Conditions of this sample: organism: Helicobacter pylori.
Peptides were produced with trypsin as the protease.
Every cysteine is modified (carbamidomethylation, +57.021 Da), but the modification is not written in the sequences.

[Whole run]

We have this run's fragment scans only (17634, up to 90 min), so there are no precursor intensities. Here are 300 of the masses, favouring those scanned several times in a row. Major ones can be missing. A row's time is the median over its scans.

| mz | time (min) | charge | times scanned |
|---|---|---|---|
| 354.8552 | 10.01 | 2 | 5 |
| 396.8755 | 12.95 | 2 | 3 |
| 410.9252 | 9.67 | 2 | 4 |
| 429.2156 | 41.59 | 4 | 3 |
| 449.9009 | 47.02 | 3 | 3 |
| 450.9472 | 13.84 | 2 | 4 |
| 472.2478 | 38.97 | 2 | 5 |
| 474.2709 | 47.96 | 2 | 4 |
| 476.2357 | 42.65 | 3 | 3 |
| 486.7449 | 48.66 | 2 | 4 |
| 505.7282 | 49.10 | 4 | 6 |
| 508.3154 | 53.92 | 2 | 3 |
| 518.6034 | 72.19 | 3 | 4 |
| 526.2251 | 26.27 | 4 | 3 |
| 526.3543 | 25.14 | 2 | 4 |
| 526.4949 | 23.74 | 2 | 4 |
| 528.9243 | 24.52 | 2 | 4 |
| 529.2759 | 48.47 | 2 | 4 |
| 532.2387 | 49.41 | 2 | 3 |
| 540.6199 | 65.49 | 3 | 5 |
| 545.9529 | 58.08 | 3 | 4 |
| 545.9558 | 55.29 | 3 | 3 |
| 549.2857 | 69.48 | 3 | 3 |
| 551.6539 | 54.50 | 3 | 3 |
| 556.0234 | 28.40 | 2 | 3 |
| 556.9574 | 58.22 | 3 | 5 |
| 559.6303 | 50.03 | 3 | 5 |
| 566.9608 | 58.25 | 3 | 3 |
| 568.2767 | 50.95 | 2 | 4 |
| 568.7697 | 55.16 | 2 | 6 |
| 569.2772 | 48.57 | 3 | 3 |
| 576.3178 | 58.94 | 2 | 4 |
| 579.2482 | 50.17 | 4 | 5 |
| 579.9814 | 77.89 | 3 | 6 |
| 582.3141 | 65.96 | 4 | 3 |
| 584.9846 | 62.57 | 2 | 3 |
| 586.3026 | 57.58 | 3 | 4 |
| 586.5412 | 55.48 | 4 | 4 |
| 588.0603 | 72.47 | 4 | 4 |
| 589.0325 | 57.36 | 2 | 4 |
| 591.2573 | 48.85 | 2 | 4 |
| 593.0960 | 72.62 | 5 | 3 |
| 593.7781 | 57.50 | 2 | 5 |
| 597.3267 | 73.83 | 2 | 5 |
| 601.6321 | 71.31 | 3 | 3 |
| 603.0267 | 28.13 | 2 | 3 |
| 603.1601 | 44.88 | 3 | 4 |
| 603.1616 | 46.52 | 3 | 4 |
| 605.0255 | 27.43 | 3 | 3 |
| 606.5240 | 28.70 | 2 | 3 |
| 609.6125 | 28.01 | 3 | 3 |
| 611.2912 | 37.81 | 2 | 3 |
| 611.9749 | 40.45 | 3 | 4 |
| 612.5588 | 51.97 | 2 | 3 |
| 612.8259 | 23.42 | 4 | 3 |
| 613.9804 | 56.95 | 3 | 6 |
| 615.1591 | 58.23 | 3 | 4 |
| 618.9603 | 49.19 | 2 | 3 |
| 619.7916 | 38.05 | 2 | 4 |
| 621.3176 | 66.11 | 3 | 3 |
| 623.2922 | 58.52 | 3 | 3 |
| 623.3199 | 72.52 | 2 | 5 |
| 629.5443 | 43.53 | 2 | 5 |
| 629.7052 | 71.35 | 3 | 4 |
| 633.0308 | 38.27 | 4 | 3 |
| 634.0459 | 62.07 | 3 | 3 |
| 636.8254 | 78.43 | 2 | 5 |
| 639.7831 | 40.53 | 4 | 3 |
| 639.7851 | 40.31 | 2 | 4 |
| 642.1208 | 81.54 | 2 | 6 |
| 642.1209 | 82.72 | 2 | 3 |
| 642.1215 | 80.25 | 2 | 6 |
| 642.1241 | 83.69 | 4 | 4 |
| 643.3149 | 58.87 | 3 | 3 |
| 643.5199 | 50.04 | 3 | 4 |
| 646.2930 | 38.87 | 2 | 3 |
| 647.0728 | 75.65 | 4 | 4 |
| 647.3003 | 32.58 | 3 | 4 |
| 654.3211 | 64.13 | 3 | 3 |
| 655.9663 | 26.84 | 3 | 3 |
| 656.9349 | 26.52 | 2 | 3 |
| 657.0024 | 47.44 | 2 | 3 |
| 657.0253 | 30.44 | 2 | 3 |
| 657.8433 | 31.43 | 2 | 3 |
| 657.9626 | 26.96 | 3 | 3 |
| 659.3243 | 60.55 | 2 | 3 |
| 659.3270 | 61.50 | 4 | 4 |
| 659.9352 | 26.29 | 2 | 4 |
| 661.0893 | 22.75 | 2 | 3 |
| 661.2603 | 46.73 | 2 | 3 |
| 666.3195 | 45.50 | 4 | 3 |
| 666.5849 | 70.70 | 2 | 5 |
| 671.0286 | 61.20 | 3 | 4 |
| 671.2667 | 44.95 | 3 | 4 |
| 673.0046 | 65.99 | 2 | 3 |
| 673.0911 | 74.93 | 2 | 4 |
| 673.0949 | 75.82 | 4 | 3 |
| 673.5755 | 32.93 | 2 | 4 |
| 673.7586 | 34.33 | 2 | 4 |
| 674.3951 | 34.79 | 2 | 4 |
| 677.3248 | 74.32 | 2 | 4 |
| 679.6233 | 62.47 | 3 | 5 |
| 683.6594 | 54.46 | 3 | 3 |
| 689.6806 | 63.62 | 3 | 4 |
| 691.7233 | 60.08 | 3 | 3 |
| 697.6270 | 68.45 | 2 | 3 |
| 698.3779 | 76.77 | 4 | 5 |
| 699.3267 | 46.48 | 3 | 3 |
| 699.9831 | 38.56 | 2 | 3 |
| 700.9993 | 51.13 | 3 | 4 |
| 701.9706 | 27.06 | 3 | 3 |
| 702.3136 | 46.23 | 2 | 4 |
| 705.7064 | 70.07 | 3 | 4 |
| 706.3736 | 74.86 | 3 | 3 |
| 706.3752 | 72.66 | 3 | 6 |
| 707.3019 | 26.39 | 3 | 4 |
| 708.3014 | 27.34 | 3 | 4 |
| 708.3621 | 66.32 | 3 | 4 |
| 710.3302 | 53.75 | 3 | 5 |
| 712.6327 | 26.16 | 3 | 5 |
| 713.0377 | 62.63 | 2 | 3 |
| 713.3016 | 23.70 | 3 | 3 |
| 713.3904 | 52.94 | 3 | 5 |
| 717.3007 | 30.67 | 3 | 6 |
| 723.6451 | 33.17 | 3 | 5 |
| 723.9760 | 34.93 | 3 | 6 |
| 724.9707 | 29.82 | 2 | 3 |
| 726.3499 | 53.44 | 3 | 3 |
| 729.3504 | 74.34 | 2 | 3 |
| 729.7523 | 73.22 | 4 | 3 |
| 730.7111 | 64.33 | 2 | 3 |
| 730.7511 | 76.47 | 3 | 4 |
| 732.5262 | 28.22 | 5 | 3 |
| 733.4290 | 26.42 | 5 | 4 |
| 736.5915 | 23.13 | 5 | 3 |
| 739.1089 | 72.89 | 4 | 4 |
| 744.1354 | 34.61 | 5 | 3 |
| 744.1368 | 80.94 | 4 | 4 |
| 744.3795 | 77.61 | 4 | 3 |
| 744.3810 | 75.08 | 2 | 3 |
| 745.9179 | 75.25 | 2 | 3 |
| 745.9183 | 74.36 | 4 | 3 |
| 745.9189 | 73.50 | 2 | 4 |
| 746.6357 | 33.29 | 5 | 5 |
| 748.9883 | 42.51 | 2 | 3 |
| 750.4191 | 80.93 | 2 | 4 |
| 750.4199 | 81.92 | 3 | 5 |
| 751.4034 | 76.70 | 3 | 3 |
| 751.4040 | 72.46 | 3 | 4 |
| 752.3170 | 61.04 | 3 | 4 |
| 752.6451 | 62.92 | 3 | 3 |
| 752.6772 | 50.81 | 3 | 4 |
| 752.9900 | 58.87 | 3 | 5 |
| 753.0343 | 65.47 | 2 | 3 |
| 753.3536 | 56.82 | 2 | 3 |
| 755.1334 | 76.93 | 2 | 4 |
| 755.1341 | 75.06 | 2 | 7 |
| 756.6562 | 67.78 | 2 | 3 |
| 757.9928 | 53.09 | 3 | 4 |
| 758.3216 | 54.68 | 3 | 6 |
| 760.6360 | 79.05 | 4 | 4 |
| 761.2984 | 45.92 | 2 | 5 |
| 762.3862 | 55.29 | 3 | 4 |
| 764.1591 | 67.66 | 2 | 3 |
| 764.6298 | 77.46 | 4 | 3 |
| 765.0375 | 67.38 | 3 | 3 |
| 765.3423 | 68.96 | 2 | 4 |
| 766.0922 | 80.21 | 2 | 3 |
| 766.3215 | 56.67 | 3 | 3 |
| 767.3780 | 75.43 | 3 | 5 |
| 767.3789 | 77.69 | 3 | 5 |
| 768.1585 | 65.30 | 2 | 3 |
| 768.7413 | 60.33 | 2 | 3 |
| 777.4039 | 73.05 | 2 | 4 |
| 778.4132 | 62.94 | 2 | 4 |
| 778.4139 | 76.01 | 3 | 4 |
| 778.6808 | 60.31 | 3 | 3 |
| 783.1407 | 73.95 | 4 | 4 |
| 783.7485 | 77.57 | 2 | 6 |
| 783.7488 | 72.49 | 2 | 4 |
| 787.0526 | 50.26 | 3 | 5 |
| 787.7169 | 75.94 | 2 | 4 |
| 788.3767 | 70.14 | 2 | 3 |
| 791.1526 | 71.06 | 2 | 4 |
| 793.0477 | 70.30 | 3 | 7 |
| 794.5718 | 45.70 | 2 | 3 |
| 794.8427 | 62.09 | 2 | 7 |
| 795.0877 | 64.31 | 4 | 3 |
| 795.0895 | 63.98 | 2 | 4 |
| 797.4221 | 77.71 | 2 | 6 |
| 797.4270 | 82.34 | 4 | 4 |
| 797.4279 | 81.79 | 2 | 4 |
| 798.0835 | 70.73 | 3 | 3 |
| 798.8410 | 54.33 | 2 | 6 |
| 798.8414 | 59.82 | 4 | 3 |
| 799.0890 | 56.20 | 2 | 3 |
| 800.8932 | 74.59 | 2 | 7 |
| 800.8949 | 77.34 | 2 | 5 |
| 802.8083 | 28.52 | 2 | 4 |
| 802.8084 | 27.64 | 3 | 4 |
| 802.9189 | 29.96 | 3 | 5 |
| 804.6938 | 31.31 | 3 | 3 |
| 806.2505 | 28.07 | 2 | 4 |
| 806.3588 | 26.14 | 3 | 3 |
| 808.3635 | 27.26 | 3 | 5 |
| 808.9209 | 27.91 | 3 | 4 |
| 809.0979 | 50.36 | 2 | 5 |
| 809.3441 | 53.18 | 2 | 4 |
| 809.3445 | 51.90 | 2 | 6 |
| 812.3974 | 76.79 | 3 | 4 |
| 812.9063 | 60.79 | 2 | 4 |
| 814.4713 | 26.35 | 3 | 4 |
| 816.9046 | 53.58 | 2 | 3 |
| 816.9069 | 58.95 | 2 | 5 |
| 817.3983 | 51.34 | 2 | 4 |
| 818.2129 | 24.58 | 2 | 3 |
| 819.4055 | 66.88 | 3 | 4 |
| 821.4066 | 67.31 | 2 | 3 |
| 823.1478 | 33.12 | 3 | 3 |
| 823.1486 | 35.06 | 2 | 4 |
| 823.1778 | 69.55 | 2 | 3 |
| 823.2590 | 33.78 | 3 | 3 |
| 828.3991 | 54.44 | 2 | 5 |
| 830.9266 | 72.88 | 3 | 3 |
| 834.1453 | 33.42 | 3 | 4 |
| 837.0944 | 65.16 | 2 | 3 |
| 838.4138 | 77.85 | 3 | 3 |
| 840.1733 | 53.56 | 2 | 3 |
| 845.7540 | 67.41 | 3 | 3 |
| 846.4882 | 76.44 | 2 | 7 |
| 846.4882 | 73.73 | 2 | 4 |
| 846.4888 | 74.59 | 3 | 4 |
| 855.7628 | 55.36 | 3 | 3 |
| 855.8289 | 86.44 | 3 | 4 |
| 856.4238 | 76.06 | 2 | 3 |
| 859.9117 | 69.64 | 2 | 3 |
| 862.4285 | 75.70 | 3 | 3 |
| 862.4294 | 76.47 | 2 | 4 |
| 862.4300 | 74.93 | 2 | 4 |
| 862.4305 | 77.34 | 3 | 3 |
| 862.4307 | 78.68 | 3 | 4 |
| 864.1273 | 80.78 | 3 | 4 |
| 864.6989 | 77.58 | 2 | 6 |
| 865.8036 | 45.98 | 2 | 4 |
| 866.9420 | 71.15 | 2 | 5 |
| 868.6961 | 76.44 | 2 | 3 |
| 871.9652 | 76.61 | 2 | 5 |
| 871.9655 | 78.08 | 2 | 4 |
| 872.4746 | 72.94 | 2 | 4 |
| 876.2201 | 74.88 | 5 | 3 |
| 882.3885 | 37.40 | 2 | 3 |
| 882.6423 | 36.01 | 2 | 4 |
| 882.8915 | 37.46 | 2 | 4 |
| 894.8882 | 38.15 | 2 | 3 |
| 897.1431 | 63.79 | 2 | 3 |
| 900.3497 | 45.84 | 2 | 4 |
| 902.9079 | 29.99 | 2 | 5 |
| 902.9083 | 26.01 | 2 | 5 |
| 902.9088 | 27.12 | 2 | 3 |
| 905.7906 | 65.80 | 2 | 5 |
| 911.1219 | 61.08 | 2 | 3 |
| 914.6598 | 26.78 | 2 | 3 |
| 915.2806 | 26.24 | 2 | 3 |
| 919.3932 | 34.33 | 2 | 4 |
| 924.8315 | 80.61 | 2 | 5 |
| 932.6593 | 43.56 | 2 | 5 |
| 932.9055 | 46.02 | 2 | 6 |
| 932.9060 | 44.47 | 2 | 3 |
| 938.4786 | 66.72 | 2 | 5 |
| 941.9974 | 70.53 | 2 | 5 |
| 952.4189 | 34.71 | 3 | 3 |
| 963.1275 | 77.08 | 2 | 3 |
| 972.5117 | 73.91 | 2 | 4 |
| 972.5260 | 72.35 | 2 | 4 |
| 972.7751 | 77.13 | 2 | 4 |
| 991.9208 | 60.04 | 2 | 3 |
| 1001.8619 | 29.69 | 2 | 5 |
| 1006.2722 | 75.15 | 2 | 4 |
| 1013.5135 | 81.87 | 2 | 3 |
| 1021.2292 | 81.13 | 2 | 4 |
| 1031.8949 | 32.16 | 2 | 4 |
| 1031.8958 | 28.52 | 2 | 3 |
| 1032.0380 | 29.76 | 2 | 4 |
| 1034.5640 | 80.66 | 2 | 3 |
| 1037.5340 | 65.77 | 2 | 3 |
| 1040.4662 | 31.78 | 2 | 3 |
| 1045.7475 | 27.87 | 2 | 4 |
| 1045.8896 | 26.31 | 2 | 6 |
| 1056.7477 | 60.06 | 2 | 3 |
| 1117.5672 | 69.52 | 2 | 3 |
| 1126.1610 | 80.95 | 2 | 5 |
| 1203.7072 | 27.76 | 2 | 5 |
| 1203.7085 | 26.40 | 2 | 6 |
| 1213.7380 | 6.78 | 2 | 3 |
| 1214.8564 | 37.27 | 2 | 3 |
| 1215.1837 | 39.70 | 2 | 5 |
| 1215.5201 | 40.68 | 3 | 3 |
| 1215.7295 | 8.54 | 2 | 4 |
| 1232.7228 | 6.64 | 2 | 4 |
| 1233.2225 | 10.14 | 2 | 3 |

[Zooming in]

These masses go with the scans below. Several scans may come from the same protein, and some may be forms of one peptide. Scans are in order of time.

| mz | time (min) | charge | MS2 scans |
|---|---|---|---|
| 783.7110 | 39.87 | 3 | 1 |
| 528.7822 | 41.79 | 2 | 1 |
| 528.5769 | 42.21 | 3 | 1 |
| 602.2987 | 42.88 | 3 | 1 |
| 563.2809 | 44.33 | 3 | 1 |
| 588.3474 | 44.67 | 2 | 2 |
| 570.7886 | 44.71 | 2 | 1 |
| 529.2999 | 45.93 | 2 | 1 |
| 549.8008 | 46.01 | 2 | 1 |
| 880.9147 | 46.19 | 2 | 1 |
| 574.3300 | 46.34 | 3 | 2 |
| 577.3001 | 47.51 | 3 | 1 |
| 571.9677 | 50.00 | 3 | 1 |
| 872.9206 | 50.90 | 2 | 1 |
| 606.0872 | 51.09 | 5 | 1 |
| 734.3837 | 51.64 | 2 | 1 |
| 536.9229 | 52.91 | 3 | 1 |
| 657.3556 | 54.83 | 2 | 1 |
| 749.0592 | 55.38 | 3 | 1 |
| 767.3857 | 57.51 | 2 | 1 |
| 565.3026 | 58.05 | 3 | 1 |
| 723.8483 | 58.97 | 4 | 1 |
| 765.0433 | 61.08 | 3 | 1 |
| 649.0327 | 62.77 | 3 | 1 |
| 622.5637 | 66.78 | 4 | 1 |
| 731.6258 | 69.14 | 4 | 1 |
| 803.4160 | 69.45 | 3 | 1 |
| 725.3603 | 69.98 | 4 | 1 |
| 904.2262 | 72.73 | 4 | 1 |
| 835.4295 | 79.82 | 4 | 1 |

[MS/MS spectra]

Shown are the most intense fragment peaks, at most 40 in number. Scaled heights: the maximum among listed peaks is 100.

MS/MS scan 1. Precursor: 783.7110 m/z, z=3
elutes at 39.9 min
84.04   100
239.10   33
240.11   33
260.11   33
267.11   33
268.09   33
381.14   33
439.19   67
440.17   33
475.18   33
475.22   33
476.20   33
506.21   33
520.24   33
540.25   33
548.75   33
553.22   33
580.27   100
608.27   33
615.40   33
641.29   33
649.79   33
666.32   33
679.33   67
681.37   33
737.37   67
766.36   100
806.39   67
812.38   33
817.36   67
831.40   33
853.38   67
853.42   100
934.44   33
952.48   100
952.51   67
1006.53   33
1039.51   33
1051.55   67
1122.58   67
Assigned peaks: y6 at 580.27; y7 at 679.33; y8 at 766.36; y9 at 853.38; y11 at 1051.55; y12 at 1122.58; b4 at 439.19; b6 at 666.32; b10 2+ at 520.24; b11 2+ at 548.75; b13 2+ at 649.79; y5-H2O at 475.22; y5-NH3 at 476.20; y10-H2O at 934.44; b8-H2O at 806.39; b11-NH3 2+ at 540.25; b13-NH3 2+ at 641.29; int. GMA at 260.11
Leading candidate: ATHENIASSQGMAVVSSVSSDGSK
Probability correct: 90%
Other candidates: none found
Protein: Tol-Pal system protein TolB (tolB, O25751)

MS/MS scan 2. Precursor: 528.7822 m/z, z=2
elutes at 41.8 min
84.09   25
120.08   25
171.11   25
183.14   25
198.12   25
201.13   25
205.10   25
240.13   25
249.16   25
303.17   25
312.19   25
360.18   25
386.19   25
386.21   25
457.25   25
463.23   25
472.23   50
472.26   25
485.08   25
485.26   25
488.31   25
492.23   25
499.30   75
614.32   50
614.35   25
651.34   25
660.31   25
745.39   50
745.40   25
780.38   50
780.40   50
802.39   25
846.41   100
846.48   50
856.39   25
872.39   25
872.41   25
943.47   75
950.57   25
Assigned peaks: y4 at 386.21; y5 at 499.30; y6 at 614.32; y8 at 846.41; y9 at 943.47; y9 2+ at 472.23; b3 at 312.19; y9-H2O 2+ at 463.23
Leading candidate: LPTMDIGGPR
Probability correct: 99%
Other candidates: none found
Protein: ABC transporter substrate-binding protein (HG562_07875, A0AAE7TS00)

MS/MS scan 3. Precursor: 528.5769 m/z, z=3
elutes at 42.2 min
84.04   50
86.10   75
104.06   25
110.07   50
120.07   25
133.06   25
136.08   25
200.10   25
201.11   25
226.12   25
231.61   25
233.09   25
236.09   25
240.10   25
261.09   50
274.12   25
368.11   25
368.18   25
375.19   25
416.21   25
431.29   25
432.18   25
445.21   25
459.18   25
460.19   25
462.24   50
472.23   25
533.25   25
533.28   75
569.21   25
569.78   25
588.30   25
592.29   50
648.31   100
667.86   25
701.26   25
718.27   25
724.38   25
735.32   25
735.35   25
Assigned peaks: y3 at 375.19; y5 at 533.28; y7 at 735.32; b2 at 261.09; b4 at 460.19; y4-NH3 at 445.21; b6-H2O at 718.27; a2 at 233.09; imm L/I at 86.10
Leading candidate: MEQAFELSDASAER
Probability correct: 90%
Other candidates: none found
Protein: Aconitate hydratase B (acnB, P56418)

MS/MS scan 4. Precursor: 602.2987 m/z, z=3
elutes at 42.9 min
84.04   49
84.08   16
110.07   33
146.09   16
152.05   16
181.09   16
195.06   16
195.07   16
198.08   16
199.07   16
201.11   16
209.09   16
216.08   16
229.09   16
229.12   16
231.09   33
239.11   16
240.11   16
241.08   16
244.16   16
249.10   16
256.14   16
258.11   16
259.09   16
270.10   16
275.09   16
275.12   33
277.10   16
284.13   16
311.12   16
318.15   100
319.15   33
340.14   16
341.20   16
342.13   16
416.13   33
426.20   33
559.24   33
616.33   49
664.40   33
Assigned peaks: y11 2+ at 616.33; b2 at 259.09; b2-H2O at 241.08; imm E-H2O at 84.04
Leading candidate: EEVSEPGDANIFRVDK
Probability correct: 60%
Other candidates: none of these (confidence 40%)
Protein: Transcriptional regulatory protein ArsR (arsR, O24973), if the peptide is right

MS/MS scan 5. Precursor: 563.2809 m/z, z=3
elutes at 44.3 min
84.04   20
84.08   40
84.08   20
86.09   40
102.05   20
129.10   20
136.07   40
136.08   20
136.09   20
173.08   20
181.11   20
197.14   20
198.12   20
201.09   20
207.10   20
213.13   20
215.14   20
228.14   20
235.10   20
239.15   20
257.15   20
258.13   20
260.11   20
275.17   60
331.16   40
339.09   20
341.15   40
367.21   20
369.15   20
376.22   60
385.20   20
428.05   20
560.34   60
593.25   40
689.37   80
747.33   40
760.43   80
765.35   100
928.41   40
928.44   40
Assigned peaks: y2 at 275.17; y3 at 376.22; y5 at 560.34; y7 at 760.43; b3 at 331.16; b5 at 593.25; b7 at 765.35; b8 at 928.41; b7-H2O at 747.33; int. AE at 201.09; int. LT at 215.14; int. AEAL at 385.20; imm K-NH3 at 84.08; imm L/I at 86.09; imm E at 102.05
Leading candidate: KSDFDTAYAEALTQK
Probability correct: 99%
Other candidates: none found
Protein: Cytochrome-c oxidase, cbb3-type subunit II (ccoO, A0A496JFL0)

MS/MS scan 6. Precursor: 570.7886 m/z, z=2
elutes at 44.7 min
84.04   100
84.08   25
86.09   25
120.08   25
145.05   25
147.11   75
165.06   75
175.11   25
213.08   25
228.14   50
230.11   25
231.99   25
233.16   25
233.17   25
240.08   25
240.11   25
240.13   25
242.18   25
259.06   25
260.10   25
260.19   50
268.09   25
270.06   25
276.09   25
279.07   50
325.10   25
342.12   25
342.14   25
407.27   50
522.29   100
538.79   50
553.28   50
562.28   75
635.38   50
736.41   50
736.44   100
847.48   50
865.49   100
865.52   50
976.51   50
Assigned peaks: y1 at 147.11; y2 at 260.19; y3 at 407.27; y4 at 522.29; y5 at 635.38; y6 at 736.44; y8-NH3 at 976.51; prec-NH3 2+ at 562.28; imm K-NH3 at 84.08
Leading candidate: M[Oxidation]QETLDFIK
Probability correct: 99%
Other candidates: none found
Protein: ABC transporter substrate-binding protein (HG562_07875, A0AAE7TS00)

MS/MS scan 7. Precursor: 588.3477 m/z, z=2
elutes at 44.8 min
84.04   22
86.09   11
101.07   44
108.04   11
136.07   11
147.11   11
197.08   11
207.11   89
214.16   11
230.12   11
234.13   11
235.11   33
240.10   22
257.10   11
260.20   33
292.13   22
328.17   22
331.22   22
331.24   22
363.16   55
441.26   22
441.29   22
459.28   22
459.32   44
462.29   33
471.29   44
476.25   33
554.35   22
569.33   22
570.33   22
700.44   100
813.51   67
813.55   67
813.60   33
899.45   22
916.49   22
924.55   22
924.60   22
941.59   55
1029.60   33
Assigned peaks: y2 at 260.20; y6 at 700.44; y7 at 813.51; y8 at 941.59; y8 2+ at 471.29; b2 at 235.11; b3 at 363.16; b4 at 476.25; b8 at 916.49; y5-NH3 at 570.33; y8-NH3 at 924.55; b8-NH3 at 899.45; a2 at 207.11; int. YQ at 292.13; imm Q-NH3 at 84.04; imm L/I at 86.09
Leading candidate: AYQIIQQALK
Probability correct: 90%
Other candidates: none found
Protein: Outer membrane protein (C2842_01640, A0AAC8MZW6)

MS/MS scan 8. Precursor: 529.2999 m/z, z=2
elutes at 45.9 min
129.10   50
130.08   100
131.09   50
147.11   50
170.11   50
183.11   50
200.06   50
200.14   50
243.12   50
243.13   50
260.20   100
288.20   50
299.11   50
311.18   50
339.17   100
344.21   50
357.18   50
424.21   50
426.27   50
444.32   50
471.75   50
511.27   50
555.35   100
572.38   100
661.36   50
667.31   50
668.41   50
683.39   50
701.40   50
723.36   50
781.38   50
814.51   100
Assigned peaks: y1 at 147.11; y2 at 260.20; y4 at 444.32; y5 at 572.38; y7 at 814.51; b3 at 357.18; y1-NH3 at 130.08; y5-NH3 at 555.35; b3-H2O at 339.17; b6-H2O at 667.31; b7-NH3 at 781.38; int. LE at 243.13; int. QAIL at 426.27
Leading candidate: ENLEQAILK
Probability correct: 99%
Other candidates: none found
Protein: Putative L-lactate dehydrogenase subunit YkgG (BCM300_00142, A0A238GTJ9)

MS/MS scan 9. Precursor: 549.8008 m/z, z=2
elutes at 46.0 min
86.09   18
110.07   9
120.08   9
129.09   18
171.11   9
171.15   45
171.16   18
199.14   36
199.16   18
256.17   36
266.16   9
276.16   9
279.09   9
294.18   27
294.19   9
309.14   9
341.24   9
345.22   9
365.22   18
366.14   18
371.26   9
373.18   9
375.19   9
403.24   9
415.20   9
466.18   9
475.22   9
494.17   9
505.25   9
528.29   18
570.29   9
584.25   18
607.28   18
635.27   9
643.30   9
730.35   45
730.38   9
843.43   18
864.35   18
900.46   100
Assigned peaks: y2 at 294.18; y3 at 365.22; y4 at 528.29; y5 at 643.30; y6 at 730.35; y7 at 843.43; y8 at 900.46; b2 at 199.14; b3 at 256.17; int. GI at 171.11; imm F at 120.08
Leading candidate: VVGISDYAFK
Probability correct: 99%
Other candidates: none found
Protein: ABC transporter substrate-binding protein (HG562_07875, A0AAE7TS00)

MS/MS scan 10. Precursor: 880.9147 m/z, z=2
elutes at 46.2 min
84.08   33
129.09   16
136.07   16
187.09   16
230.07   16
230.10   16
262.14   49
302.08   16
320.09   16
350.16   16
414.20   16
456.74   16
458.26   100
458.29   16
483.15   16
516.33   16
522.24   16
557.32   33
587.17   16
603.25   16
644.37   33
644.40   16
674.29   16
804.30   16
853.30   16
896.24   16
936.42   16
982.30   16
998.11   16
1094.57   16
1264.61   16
Assigned peaks: y2 at 262.14; y4 at 458.26; y5 at 557.32; y6 at 644.37; y12 at 1264.61; b8-H2O at 853.30; int. M[Oxidation]GD at 320.09; int. YM[Oxidation]GD at 483.15; imm K-NH3 at 84.08
Leading candidate: SVYM[Oxidation]GDSDFVSVPVDK
Probability correct: 90%
Other candidates: none found
Protein: a variant or close relative of Glutathione hydrolase proenzyme (BIZ48_07095, A0A1Q9JC25)

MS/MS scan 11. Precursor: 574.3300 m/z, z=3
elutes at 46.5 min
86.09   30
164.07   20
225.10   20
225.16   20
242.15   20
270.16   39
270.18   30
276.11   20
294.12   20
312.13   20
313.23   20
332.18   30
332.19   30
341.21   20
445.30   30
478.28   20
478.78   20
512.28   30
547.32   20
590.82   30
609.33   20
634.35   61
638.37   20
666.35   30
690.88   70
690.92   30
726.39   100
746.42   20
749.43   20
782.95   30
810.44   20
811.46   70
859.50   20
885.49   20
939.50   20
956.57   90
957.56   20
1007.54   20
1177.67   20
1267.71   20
Assigned peaks: y3 at 332.19; y8 at 859.50; y9 2+ at 478.78; y11 2+ at 590.82; y13 2+ at 690.88; y14 2+ at 726.39; y15 2+ at 782.95; y16 2+ at 811.46; b3 at 270.18; b4 at 341.21; y9-NH3 at 939.50; b10-H2O at 957.56; int. GLA at 242.15; int. SSH at 312.13
Leading candidate: VGLALSSHPLATEIGQK
Probability correct: 99%
Other candidates: none found
Protein: a variant or close relative of Glutathione hydrolase proenzyme (BIZ48_07095, A0A1Q9JC25)

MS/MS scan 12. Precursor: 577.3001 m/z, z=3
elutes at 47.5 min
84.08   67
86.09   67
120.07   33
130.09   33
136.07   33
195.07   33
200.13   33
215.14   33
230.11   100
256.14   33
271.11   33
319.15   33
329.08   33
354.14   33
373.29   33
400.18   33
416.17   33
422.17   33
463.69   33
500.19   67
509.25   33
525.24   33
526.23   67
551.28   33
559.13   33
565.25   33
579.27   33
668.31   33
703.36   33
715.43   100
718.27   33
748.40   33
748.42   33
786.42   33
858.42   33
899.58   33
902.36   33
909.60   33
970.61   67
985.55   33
Assigned peaks: y3 at 373.29; y6 at 715.43; y14 2+ at 748.40; b8 2+ at 416.17; b9 at 902.36; b11 2+ at 565.25; y1-NH3 at 130.09; imm L/I at 86.09
Leading candidate: SM[Oxidation]SSDHVAALNVELLK
Probability correct: 90%
Other candidates: none found
Protein: ABC transporter substrate-binding protein (HG562_07875, A0AAE7TS00)

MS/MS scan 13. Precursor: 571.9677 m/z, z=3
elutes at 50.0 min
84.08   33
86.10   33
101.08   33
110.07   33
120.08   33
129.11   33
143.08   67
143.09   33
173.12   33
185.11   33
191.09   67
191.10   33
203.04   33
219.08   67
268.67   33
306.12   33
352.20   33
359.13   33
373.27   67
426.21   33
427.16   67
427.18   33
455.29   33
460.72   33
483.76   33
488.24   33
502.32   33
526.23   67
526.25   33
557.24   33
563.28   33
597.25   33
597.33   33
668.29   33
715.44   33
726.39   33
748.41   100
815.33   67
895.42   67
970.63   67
Against scan 12, the neutral mass is about 16.00 Da lighter. Shared peaks include scan 12's y6 and y14 2+. Moved by the same mass, divided by the ion's charge: that scan's b11 2+ to 557.24.
Assigned peaks: y3 at 373.27; y4 at 502.32; y6 at 715.44; y14 2+ at 748.41; b2 at 219.08; b3 at 306.12; b8 at 815.33; b11 2+ at 557.24; a2 at 191.09; int. SSDH at 427.16; imm K-NH3 at 84.08; imm L/I at 86.10; imm H at 110.07
Leading candidate: SMSSDHVAALNVELLK
Probability correct: 90%
Other candidates: none found
Protein: ABC transporter substrate-binding protein (HG562_07875, A0AAE7TS00)

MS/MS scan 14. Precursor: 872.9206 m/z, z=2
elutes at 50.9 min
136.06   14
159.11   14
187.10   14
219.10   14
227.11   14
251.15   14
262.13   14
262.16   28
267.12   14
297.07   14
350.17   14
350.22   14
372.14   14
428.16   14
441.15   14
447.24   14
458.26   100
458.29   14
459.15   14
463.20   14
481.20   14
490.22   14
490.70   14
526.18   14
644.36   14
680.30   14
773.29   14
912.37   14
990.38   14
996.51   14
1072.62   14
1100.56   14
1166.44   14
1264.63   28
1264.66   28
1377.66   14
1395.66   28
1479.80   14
Assigned peaks: y4 at 458.26; y6 at 644.36; y13 at 1395.66; b2 at 187.10; b3 at 350.17; y13-H2O at 1377.66; b4-H2O at 463.20
Leading candidate: SVYMGDSDFVSVPVDK
Probability correct: 85%
Other candidates: none of these (confidence 15%)
Protein: a variant or close relative of Glutathione hydrolase proenzyme (BIZ48_07095, A0A1Q9JC25)

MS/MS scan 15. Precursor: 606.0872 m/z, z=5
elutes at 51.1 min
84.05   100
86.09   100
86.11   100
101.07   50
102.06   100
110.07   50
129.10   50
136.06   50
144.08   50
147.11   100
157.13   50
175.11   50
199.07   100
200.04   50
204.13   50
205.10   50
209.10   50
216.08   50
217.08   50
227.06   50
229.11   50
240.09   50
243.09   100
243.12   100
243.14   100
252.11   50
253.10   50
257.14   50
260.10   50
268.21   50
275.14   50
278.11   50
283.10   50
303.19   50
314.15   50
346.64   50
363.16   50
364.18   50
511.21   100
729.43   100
Assigned peaks: y7 at 729.43; a1 at 102.06; imm L/I at 86.09
Leading candidate: ENHM[Oxidation]QVLLEGNTDEFGSSEYNQALGVK selected as M+1
Probability correct: 20%
Other candidates: EN[Deamidated]HM[Oxidation]QVLLEGNTDEFGSSEYNQALGVK (confidence 5%); ENHM[Oxidation]QVLLEGN[Deamidated]TDEFGSSEYNQALGVK (confidence 5%); none of these (confidence 70%)
Protein: Outer membrane protein Omp18 (HK440_06255, A0A2T6R3Y4), if the peptide is right

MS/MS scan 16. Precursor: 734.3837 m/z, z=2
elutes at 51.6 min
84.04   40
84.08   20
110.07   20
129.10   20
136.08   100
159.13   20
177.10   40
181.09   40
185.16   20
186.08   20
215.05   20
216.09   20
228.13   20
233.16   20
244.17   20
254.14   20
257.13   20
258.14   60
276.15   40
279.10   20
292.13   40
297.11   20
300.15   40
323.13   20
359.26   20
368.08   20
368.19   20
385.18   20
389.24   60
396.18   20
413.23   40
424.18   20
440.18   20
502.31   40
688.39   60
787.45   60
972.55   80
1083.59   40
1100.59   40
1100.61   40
Assigned peaks: y2 at 276.15; y3 at 389.24; y6 at 688.39; y7 at 787.45; y9 at 972.55; y10 at 1100.59; y2-H2O at 258.14; y10-NH3 at 1083.59; int. ADL at 300.15; imm E-H2O at 84.04; imm Y at 136.08
Leading candidate: GFYQGQVADLIEK
Probability correct: 99%
Other candidates: none found
Protein: Glutathione hydrolase proenzyme (BIZ48_07095, A0A1Q9JC25)

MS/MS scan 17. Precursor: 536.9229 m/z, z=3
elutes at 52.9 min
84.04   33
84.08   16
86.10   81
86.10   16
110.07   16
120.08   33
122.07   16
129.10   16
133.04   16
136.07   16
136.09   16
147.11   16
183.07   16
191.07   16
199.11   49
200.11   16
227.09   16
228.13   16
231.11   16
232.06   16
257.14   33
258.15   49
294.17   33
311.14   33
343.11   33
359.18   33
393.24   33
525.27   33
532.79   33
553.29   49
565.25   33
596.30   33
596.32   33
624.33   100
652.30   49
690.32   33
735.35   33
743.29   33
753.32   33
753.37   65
Assigned peaks: y1 at 147.11; y3 at 393.24; y4 at 553.29; y5 at 624.33; y6 at 753.37; b6 at 743.29; y6-H2O at 735.35; b5-H2O at 565.25; a2 at 199.11; imm L/I at 86.10; imm C(cam) at 133.04
Leading candidate: EPLNECIEACVFK
Probability correct: 99%
Other candidates: none found
Protein: Aconitate hydratase B (acnB, P56418)

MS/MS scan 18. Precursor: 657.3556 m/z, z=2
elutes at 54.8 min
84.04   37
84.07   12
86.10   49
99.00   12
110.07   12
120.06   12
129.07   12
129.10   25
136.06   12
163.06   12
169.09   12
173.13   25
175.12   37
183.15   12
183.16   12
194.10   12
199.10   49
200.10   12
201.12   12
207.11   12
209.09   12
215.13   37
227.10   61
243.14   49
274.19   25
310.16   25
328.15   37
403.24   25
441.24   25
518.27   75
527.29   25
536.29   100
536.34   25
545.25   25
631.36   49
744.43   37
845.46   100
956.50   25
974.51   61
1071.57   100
Assigned peaks: y2 at 274.19; y6 at 744.43; y7 at 845.46; y8 at 974.51; y9 at 1071.57; y9 2+ at 536.29; b2 at 243.14; y8-H2O at 956.50; imm L/I at 86.10
Leading candidate: LEPETLLDEVR
Probability correct: 99%
Other candidates: none found
Protein: Aconitate hydratase B (acnB, P56418)

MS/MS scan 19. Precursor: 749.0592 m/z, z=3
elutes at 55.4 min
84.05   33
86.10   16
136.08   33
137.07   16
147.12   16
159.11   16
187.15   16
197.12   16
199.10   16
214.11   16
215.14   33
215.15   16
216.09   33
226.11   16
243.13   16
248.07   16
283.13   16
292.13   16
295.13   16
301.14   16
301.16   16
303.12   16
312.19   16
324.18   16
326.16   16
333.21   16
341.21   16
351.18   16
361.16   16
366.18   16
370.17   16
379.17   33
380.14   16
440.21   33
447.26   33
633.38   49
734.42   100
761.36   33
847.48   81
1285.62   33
Assigned peaks: y3 at 333.21; y4 at 447.26; y8 at 847.48; b4-H2O at 440.21; a2 at 215.14; imm E-H2O at 84.05; imm L/I at 86.10; imm Y at 136.08
Leading candidate: EITNYQTGYTNIITSVNSVK
Probability correct: 60%
Other candidates: none of these (confidence 40%)
Protein: Outer membrane protein (B0X41_08030, A0AB36KAT6), if the peptide is right

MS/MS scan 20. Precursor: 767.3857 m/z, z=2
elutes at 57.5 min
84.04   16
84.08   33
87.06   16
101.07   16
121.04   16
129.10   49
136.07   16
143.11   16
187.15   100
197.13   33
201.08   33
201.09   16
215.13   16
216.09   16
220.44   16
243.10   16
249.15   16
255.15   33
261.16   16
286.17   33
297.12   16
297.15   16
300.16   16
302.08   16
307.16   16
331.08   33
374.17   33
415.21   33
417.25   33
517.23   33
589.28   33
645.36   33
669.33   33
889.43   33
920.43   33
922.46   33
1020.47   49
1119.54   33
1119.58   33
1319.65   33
Assigned peaks: y4 at 417.25; y6 at 645.36; y8 at 889.43; y9 at 1020.47; y10 at 1119.54; b3 at 286.17; b4 at 415.21; y1-H2O at 129.10; b2-H2O at 197.13; a2 at 187.15; int. AEV at 300.16; imm E-H2O at 84.04; imm K-NH3 at 84.08
Leading candidate: TIAEVMEDIDAQAK
Probability correct: 90%
Other candidates: none found
Protein: ABC transporter substrate-binding protein (HG562_07875, A0AAE7TS00)

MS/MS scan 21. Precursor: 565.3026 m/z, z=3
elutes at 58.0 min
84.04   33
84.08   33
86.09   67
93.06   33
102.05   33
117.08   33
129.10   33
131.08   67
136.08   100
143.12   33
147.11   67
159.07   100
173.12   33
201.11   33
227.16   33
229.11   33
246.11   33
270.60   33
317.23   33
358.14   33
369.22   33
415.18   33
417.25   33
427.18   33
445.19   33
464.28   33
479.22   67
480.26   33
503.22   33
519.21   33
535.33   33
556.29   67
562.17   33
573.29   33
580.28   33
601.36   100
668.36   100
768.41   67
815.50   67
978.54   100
Assigned peaks: y1 at 147.11; y4 at 464.28; y5 at 601.36; y8 at 978.54; y11 2+ at 668.36; y13 2+ at 768.41; b3 at 246.11; a2 at 131.08; int. SLED at 445.19; imm L/I at 86.09; imm Y at 136.08
Leading candidate: SASLEDIYLTHGFLK
Probability correct: 99%
Other candidates: none found
Protein: Triosephosphate isomerase (tpiA, A0AAE7ASB8)

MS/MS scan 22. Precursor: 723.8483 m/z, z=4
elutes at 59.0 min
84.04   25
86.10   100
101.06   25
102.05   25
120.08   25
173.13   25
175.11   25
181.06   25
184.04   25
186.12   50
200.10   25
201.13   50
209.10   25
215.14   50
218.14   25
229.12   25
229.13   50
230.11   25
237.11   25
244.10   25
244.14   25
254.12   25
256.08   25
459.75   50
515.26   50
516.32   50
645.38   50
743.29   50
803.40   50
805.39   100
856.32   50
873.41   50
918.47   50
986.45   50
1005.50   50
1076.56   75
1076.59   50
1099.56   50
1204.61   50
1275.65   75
Assigned peaks: y4 at 516.32; y6 at 805.39; y7 at 918.47; y7 2+ at 459.75; y8 at 1005.50; y9 at 1076.56; y10 at 1204.61; y11 at 1275.65; b2 at 215.14; b9 at 986.45; b10 at 1099.56; b8-NH3 at 856.32; int. QA at 200.10; int. SL at 201.13; imm L/I at 86.10
Leading candidate: ITDNAENDILECTQAQASLCEEVIR
Probability correct: 90%
Other candidates: none found
Protein: Lipid A biosynthesis lauroyl acyltransferase (HGK51_01440, A0ABD7CBL6)

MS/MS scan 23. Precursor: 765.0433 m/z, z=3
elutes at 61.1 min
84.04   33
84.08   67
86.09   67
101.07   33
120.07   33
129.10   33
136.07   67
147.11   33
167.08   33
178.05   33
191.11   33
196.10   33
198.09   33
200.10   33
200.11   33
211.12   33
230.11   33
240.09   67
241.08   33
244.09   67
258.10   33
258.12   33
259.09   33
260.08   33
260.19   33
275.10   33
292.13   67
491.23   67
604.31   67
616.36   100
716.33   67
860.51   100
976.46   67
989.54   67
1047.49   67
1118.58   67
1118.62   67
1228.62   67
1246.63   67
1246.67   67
Assigned peaks: y5 at 616.36; y7 at 860.51; y8 at 989.54; y9 at 1118.58; y10 at 1246.63; b2 at 292.13; b4 at 491.23; b5 at 604.31; b8 at 976.46; b9 at 1047.49; y10-H2O at 1228.62; b2-NH3 at 275.10; b6-NH3 at 716.33; int. QD at 244.09; imm K-NH3 at 84.08; imm L/I at 86.09; imm Q at 101.07; imm Y at 136.07
Leading candidate: YQAQIEQDAQEEMIQEVLK
Probability correct: 90%
Other candidates: none found
Protein: Trigger factor (tig, P56420)

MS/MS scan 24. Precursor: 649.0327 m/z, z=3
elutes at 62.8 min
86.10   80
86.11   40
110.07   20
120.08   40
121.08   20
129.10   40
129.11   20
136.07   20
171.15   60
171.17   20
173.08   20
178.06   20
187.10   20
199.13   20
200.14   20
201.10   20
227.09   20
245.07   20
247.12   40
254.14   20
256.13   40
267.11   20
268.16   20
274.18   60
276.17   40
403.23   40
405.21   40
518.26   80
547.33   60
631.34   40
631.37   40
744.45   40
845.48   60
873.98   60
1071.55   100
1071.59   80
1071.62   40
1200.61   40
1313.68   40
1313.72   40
Assigned peaks: y2 at 274.18; y3 at 403.23; y4 at 518.26; y5 at 631.34; y7 at 845.48; y9 at 1071.55; y10 at 1200.61; y11 at 1313.68; y15 2+ at 873.98; a2 at 171.15; int. DE at 245.07; int. FK at 276.17; int. VSAF at 405.21; imm L/I at 86.10; imm R at 129.11
Leading candidate: VVSAFKLEPETLLDEVR
Probability correct: 99%
Other candidates: none found
Protein: a variant or close relative of Aconitate hydratase B (acnB, P56418)

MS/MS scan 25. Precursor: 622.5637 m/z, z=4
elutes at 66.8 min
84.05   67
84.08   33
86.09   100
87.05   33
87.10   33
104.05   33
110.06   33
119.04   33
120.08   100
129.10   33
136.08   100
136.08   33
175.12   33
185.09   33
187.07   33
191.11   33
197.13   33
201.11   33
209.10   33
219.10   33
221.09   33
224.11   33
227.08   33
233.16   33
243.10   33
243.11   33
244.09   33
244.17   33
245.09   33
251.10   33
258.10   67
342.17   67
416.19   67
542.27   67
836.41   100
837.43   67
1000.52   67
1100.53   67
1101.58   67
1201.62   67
Assigned peaks: y1 at 175.12; y7 at 836.41; y9 at 1100.53; imm L/I at 86.09; imm F at 120.08; imm Y at 136.08
Leading candidate: GLQENQVFAADLTTYGTENFLR
Probability correct: 60%
Other candidates: none of these (confidence 40%)
Protein: a variant or close relative of Cbb3-type cytochrome c oxidase subunit CcoP (ccoP, O87196), if the peptide is right

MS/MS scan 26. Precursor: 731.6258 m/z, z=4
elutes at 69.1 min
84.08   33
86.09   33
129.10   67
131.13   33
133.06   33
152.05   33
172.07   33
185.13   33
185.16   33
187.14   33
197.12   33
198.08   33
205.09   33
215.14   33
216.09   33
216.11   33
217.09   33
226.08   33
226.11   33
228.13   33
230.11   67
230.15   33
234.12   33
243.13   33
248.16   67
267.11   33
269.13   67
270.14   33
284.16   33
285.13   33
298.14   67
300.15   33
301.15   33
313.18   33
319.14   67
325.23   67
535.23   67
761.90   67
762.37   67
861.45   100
Assigned peaks: y2 at 248.16; y5 at 535.23; y7 at 762.37; b2 at 216.09
Leading candidate: SQDSLKTLLEGASASMDSLKVNLGDDTK
Probability correct: 60%
Other candidates: none of these (confidence 40%)
Protein: Polyisoprenoid-binding protein (DD751_01905, A0A1V3AAV3), if the peptide is right

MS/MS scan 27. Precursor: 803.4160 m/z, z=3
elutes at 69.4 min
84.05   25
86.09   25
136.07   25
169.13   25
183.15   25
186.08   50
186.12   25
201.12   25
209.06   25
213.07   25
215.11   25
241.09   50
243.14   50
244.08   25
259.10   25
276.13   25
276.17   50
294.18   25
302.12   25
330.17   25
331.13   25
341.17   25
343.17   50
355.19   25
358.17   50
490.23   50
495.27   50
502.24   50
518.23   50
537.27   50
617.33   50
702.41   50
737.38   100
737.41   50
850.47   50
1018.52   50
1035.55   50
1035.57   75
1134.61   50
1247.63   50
Assigned peaks: y2 at 294.18; y4 at 537.27; y6 at 737.38; y7 at 850.47; y9 at 1035.55; y10 at 1134.61; b2 at 215.11; b3 at 343.17; b4 at 490.23; y2-H2O at 276.17; y9-NH3 at 1018.52; int. SLE at 330.17; int. ENS at 331.13
Leading candidate: VDQFVILEENSVGQISLENFK
Probability correct: 90%
Other candidates: none found
Protein: a variant or close relative of Glutamine--fructose-6-phosphate aminotransferase [isomerizing] (glmS, O26060)

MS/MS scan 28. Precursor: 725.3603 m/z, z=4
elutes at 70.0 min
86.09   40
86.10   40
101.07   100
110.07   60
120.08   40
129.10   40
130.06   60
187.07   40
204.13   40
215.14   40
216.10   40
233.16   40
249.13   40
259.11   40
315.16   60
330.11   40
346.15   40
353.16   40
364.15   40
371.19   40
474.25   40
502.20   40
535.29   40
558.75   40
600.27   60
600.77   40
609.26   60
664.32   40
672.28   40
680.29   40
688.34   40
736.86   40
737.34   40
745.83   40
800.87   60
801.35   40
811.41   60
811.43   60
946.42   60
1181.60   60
Assigned peaks: y2 at 204.13; y5 at 535.29; y6 at 664.32; y7 at 811.41; y10 at 1181.60; b5 at 680.29; b8 2+ at 502.20; b9 2+ at 558.75; b10 2+ at 609.26; b12 2+ at 745.83; b10-H2O 2+ at 600.27; b10-NH3 2+ at 600.77; b13-NH3 2+ at 801.35; int. ESF at 364.15; int. EIQ at 371.19; imm Q at 101.07; imm H at 110.07; imm F at 120.08
Leading candidate: RCESFHEGLTWSQVEIQFESMIKG
Probability correct: 90%
Other candidates: none found
Protein: Polyisoprenoid-binding protein (DD751_01905, A0A1V3AAV3)

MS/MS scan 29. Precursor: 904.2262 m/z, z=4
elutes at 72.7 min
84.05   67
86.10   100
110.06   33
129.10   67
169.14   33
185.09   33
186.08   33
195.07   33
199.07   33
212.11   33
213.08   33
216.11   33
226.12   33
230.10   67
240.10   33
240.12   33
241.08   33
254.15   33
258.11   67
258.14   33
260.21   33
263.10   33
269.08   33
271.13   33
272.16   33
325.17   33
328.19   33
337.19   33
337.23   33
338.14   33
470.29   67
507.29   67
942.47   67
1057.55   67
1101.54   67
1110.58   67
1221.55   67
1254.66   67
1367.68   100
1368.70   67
Assigned peaks: y10 at 1367.68; b2 at 258.11; b2-H2O at 240.10; b2-NH3 at 241.08; imm L/I at 86.10
Leading candidate: QEPAPVVEEKPAVESGTIIASIYFDFDKYEIK selected as M+1
Probability correct: 20%
Other candidates: EEPAPVVEEKPAVESGTIIASIYFDFDKYEIK (confidence 20%); QEPAPVVEEKPAIESGTIIASVYFDFDKYEIK selected as M+1 (confidence 10%); none of these (confidence 50%)
Protein: Outer membrane protein Omp18 (HK440_06255, A0A2T6R3Y4), if the peptide is right

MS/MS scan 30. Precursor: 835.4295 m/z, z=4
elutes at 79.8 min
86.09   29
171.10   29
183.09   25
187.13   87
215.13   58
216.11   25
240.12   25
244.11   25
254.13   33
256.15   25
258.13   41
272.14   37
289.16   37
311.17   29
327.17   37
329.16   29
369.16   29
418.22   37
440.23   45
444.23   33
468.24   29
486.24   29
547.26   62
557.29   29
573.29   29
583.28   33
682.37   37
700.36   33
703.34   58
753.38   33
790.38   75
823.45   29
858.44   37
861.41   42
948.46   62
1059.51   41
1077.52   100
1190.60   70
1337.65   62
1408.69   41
Assigned peaks: y3 at 289.16; y4 at 418.22; y5 at 547.26; y7 at 703.34; y8 at 790.38; y9 at 861.41; y10 at 948.46; y11 at 1077.52; y12 at 1190.60; y13 at 1337.65; y14 at 1408.69; b7 at 700.36; b9 at 858.44; y3-NH3 at 272.14; y11-H2O at 1059.51; b6-H2O at 583.28; b8-H2O at 753.38
Leading candidate: TLEADAVASLGSAVVGVSTTTAFIESASGVEEGGR
Probability correct: 90%
Other candidates: none found
Protein: NCS2 family permease (HK440_06505, A0AAE7APL2)

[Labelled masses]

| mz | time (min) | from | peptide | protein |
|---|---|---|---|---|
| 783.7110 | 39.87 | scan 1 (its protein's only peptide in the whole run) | ATHENIASSQGMAVVSSVSSDGSK | tolB (rests on one peptide) |
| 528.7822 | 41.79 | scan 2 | LPTMDIGGPR | ABC transporter substrate-binding protein (A0AAE7TS00) |
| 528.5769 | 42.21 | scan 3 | MEQAFELSDASAER | acnB |
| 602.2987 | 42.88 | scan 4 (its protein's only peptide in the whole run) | EEVSEPGDANIFRVDK (uncertain) | arsR, if the peptide is right (rests on one peptide) |
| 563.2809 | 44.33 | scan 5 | KSDFDTAYAEALTQK | ccoO |
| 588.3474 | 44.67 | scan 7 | AYQIIQQALK | Outer membrane protein (A0AAC8MZW6) |
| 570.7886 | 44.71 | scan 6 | M[Oxidation]QETLDFIK | ABC transporter substrate-binding protein (A0AAE7TS00) |
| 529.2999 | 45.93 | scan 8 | ENLEQAILK | Putative L-lactate dehydrogenase subunit YkgG (A0A238GTJ9) |
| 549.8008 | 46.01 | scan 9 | VVGISDYAFK | ABC transporter substrate-binding protein (A0AAE7TS00) |
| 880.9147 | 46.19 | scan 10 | SVYM[Oxidation]GDSDFVSVPVDK | a variant or close relative of Glutathione hydrolase proenzyme (A0A1Q9JC25) |
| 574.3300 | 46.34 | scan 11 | VGLALSSHPLATEIGQK | a variant or close relative of Glutathione hydrolase proenzyme (A0A1Q9JC25) |
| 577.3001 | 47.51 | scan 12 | SM[Oxidation]SSDHVAALNVELLK | ABC transporter substrate-binding protein (A0AAE7TS00) |
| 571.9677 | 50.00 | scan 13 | SMSSDHVAALNVELLK | ABC transporter substrate-binding protein (A0AAE7TS00) |
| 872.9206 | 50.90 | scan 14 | SVYMGDSDFVSVPVDK | a variant or close relative of Glutathione hydrolase proenzyme (A0A1Q9JC25) |
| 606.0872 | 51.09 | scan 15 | ENHM[Oxidation]QVLLEGNTDEFGSSEYNQALGVK selected as M+1 (only a guess) | Outer membrane protein Omp18 (A0A2T6R3Y4), if the peptide is right |
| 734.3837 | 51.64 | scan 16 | GFYQGQVADLIEK | Glutathione hydrolase proenzyme (A0A1Q9JC25) |
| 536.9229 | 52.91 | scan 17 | EPLNECIEACVFK | acnB |
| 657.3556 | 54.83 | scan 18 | LEPETLLDEVR | acnB |
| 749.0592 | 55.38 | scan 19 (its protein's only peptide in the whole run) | EITNYQTGYTNIITSVNSVK (uncertain) | Outer membrane protein (A0AB36KAT6), if the peptide is right (rests on one peptide) |
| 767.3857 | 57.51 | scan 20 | TIAEVMEDIDAQAK | ABC transporter substrate-binding protein (A0AAE7TS00) |
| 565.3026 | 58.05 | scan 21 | SASLEDIYLTHGFLK | tpiA |
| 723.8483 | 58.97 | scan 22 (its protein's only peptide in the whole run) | ITDNAENDILECTQAQASLCEEVIR | Lipid A biosynthesis lauroyl acyltransferase (A0ABD7CBL6) (rests on one peptide) |
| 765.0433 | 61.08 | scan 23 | YQAQIEQDAQEEMIQEVLK | tig |
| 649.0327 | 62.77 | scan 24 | VVSAFKLEPETLLDEVR | a variant or close relative of acnB |
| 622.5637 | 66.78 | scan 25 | GLQENQVFAADLTTYGTENFLR (uncertain) | a variant or close relative of ccoP, if the peptide is right |
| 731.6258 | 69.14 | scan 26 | SQDSLKTLLEGASASMDSLKVNLGDDTK (uncertain) | Polyisoprenoid-binding protein (A0A1V3AAV3), if the peptide is right |
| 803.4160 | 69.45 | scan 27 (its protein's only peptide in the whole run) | VDQFVILEENSVGQISLENFK | a variant or close relative of glmS (rests on one peptide) |
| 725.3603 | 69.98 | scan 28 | RCESFHEGLTWSQVEIQFESMIKG | Polyisoprenoid-binding protein (A0A1V3AAV3) |
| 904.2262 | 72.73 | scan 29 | QEPAPVVEEKPAVESGTIIASIYFDFDKYEIK selected as M+1 (only a guess) | Outer membrane protein Omp18 (A0A2T6R3Y4), if the peptide is right |
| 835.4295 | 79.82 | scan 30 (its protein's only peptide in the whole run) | TLEADAVASLGSAVVGVSTTTAFIESASGVEEGGR | NCS2 family permease (A0AAE7APL2) (rests on one peptide) |

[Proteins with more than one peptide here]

- Scans 2, 6, 9, 12, 13 and 20: 5 peptides of ABC transporter substrate-binding protein (HG562_07875, A0AAE7TS00). These scans cover residues 71-80, 96-111, 145-158, 171-179 and 277-286 of its 333 residues.
- Scans 3, 17, 18 and 24: 4 peptides of Aconitate hydratase B (acnB, P56418) or of its close relatives.
- Scans 10, 11, 14 and 16: 3 peptides of Glutathione hydrolase proenzyme (BIZ48_07095, A0A1Q9JC25) or of its close relatives.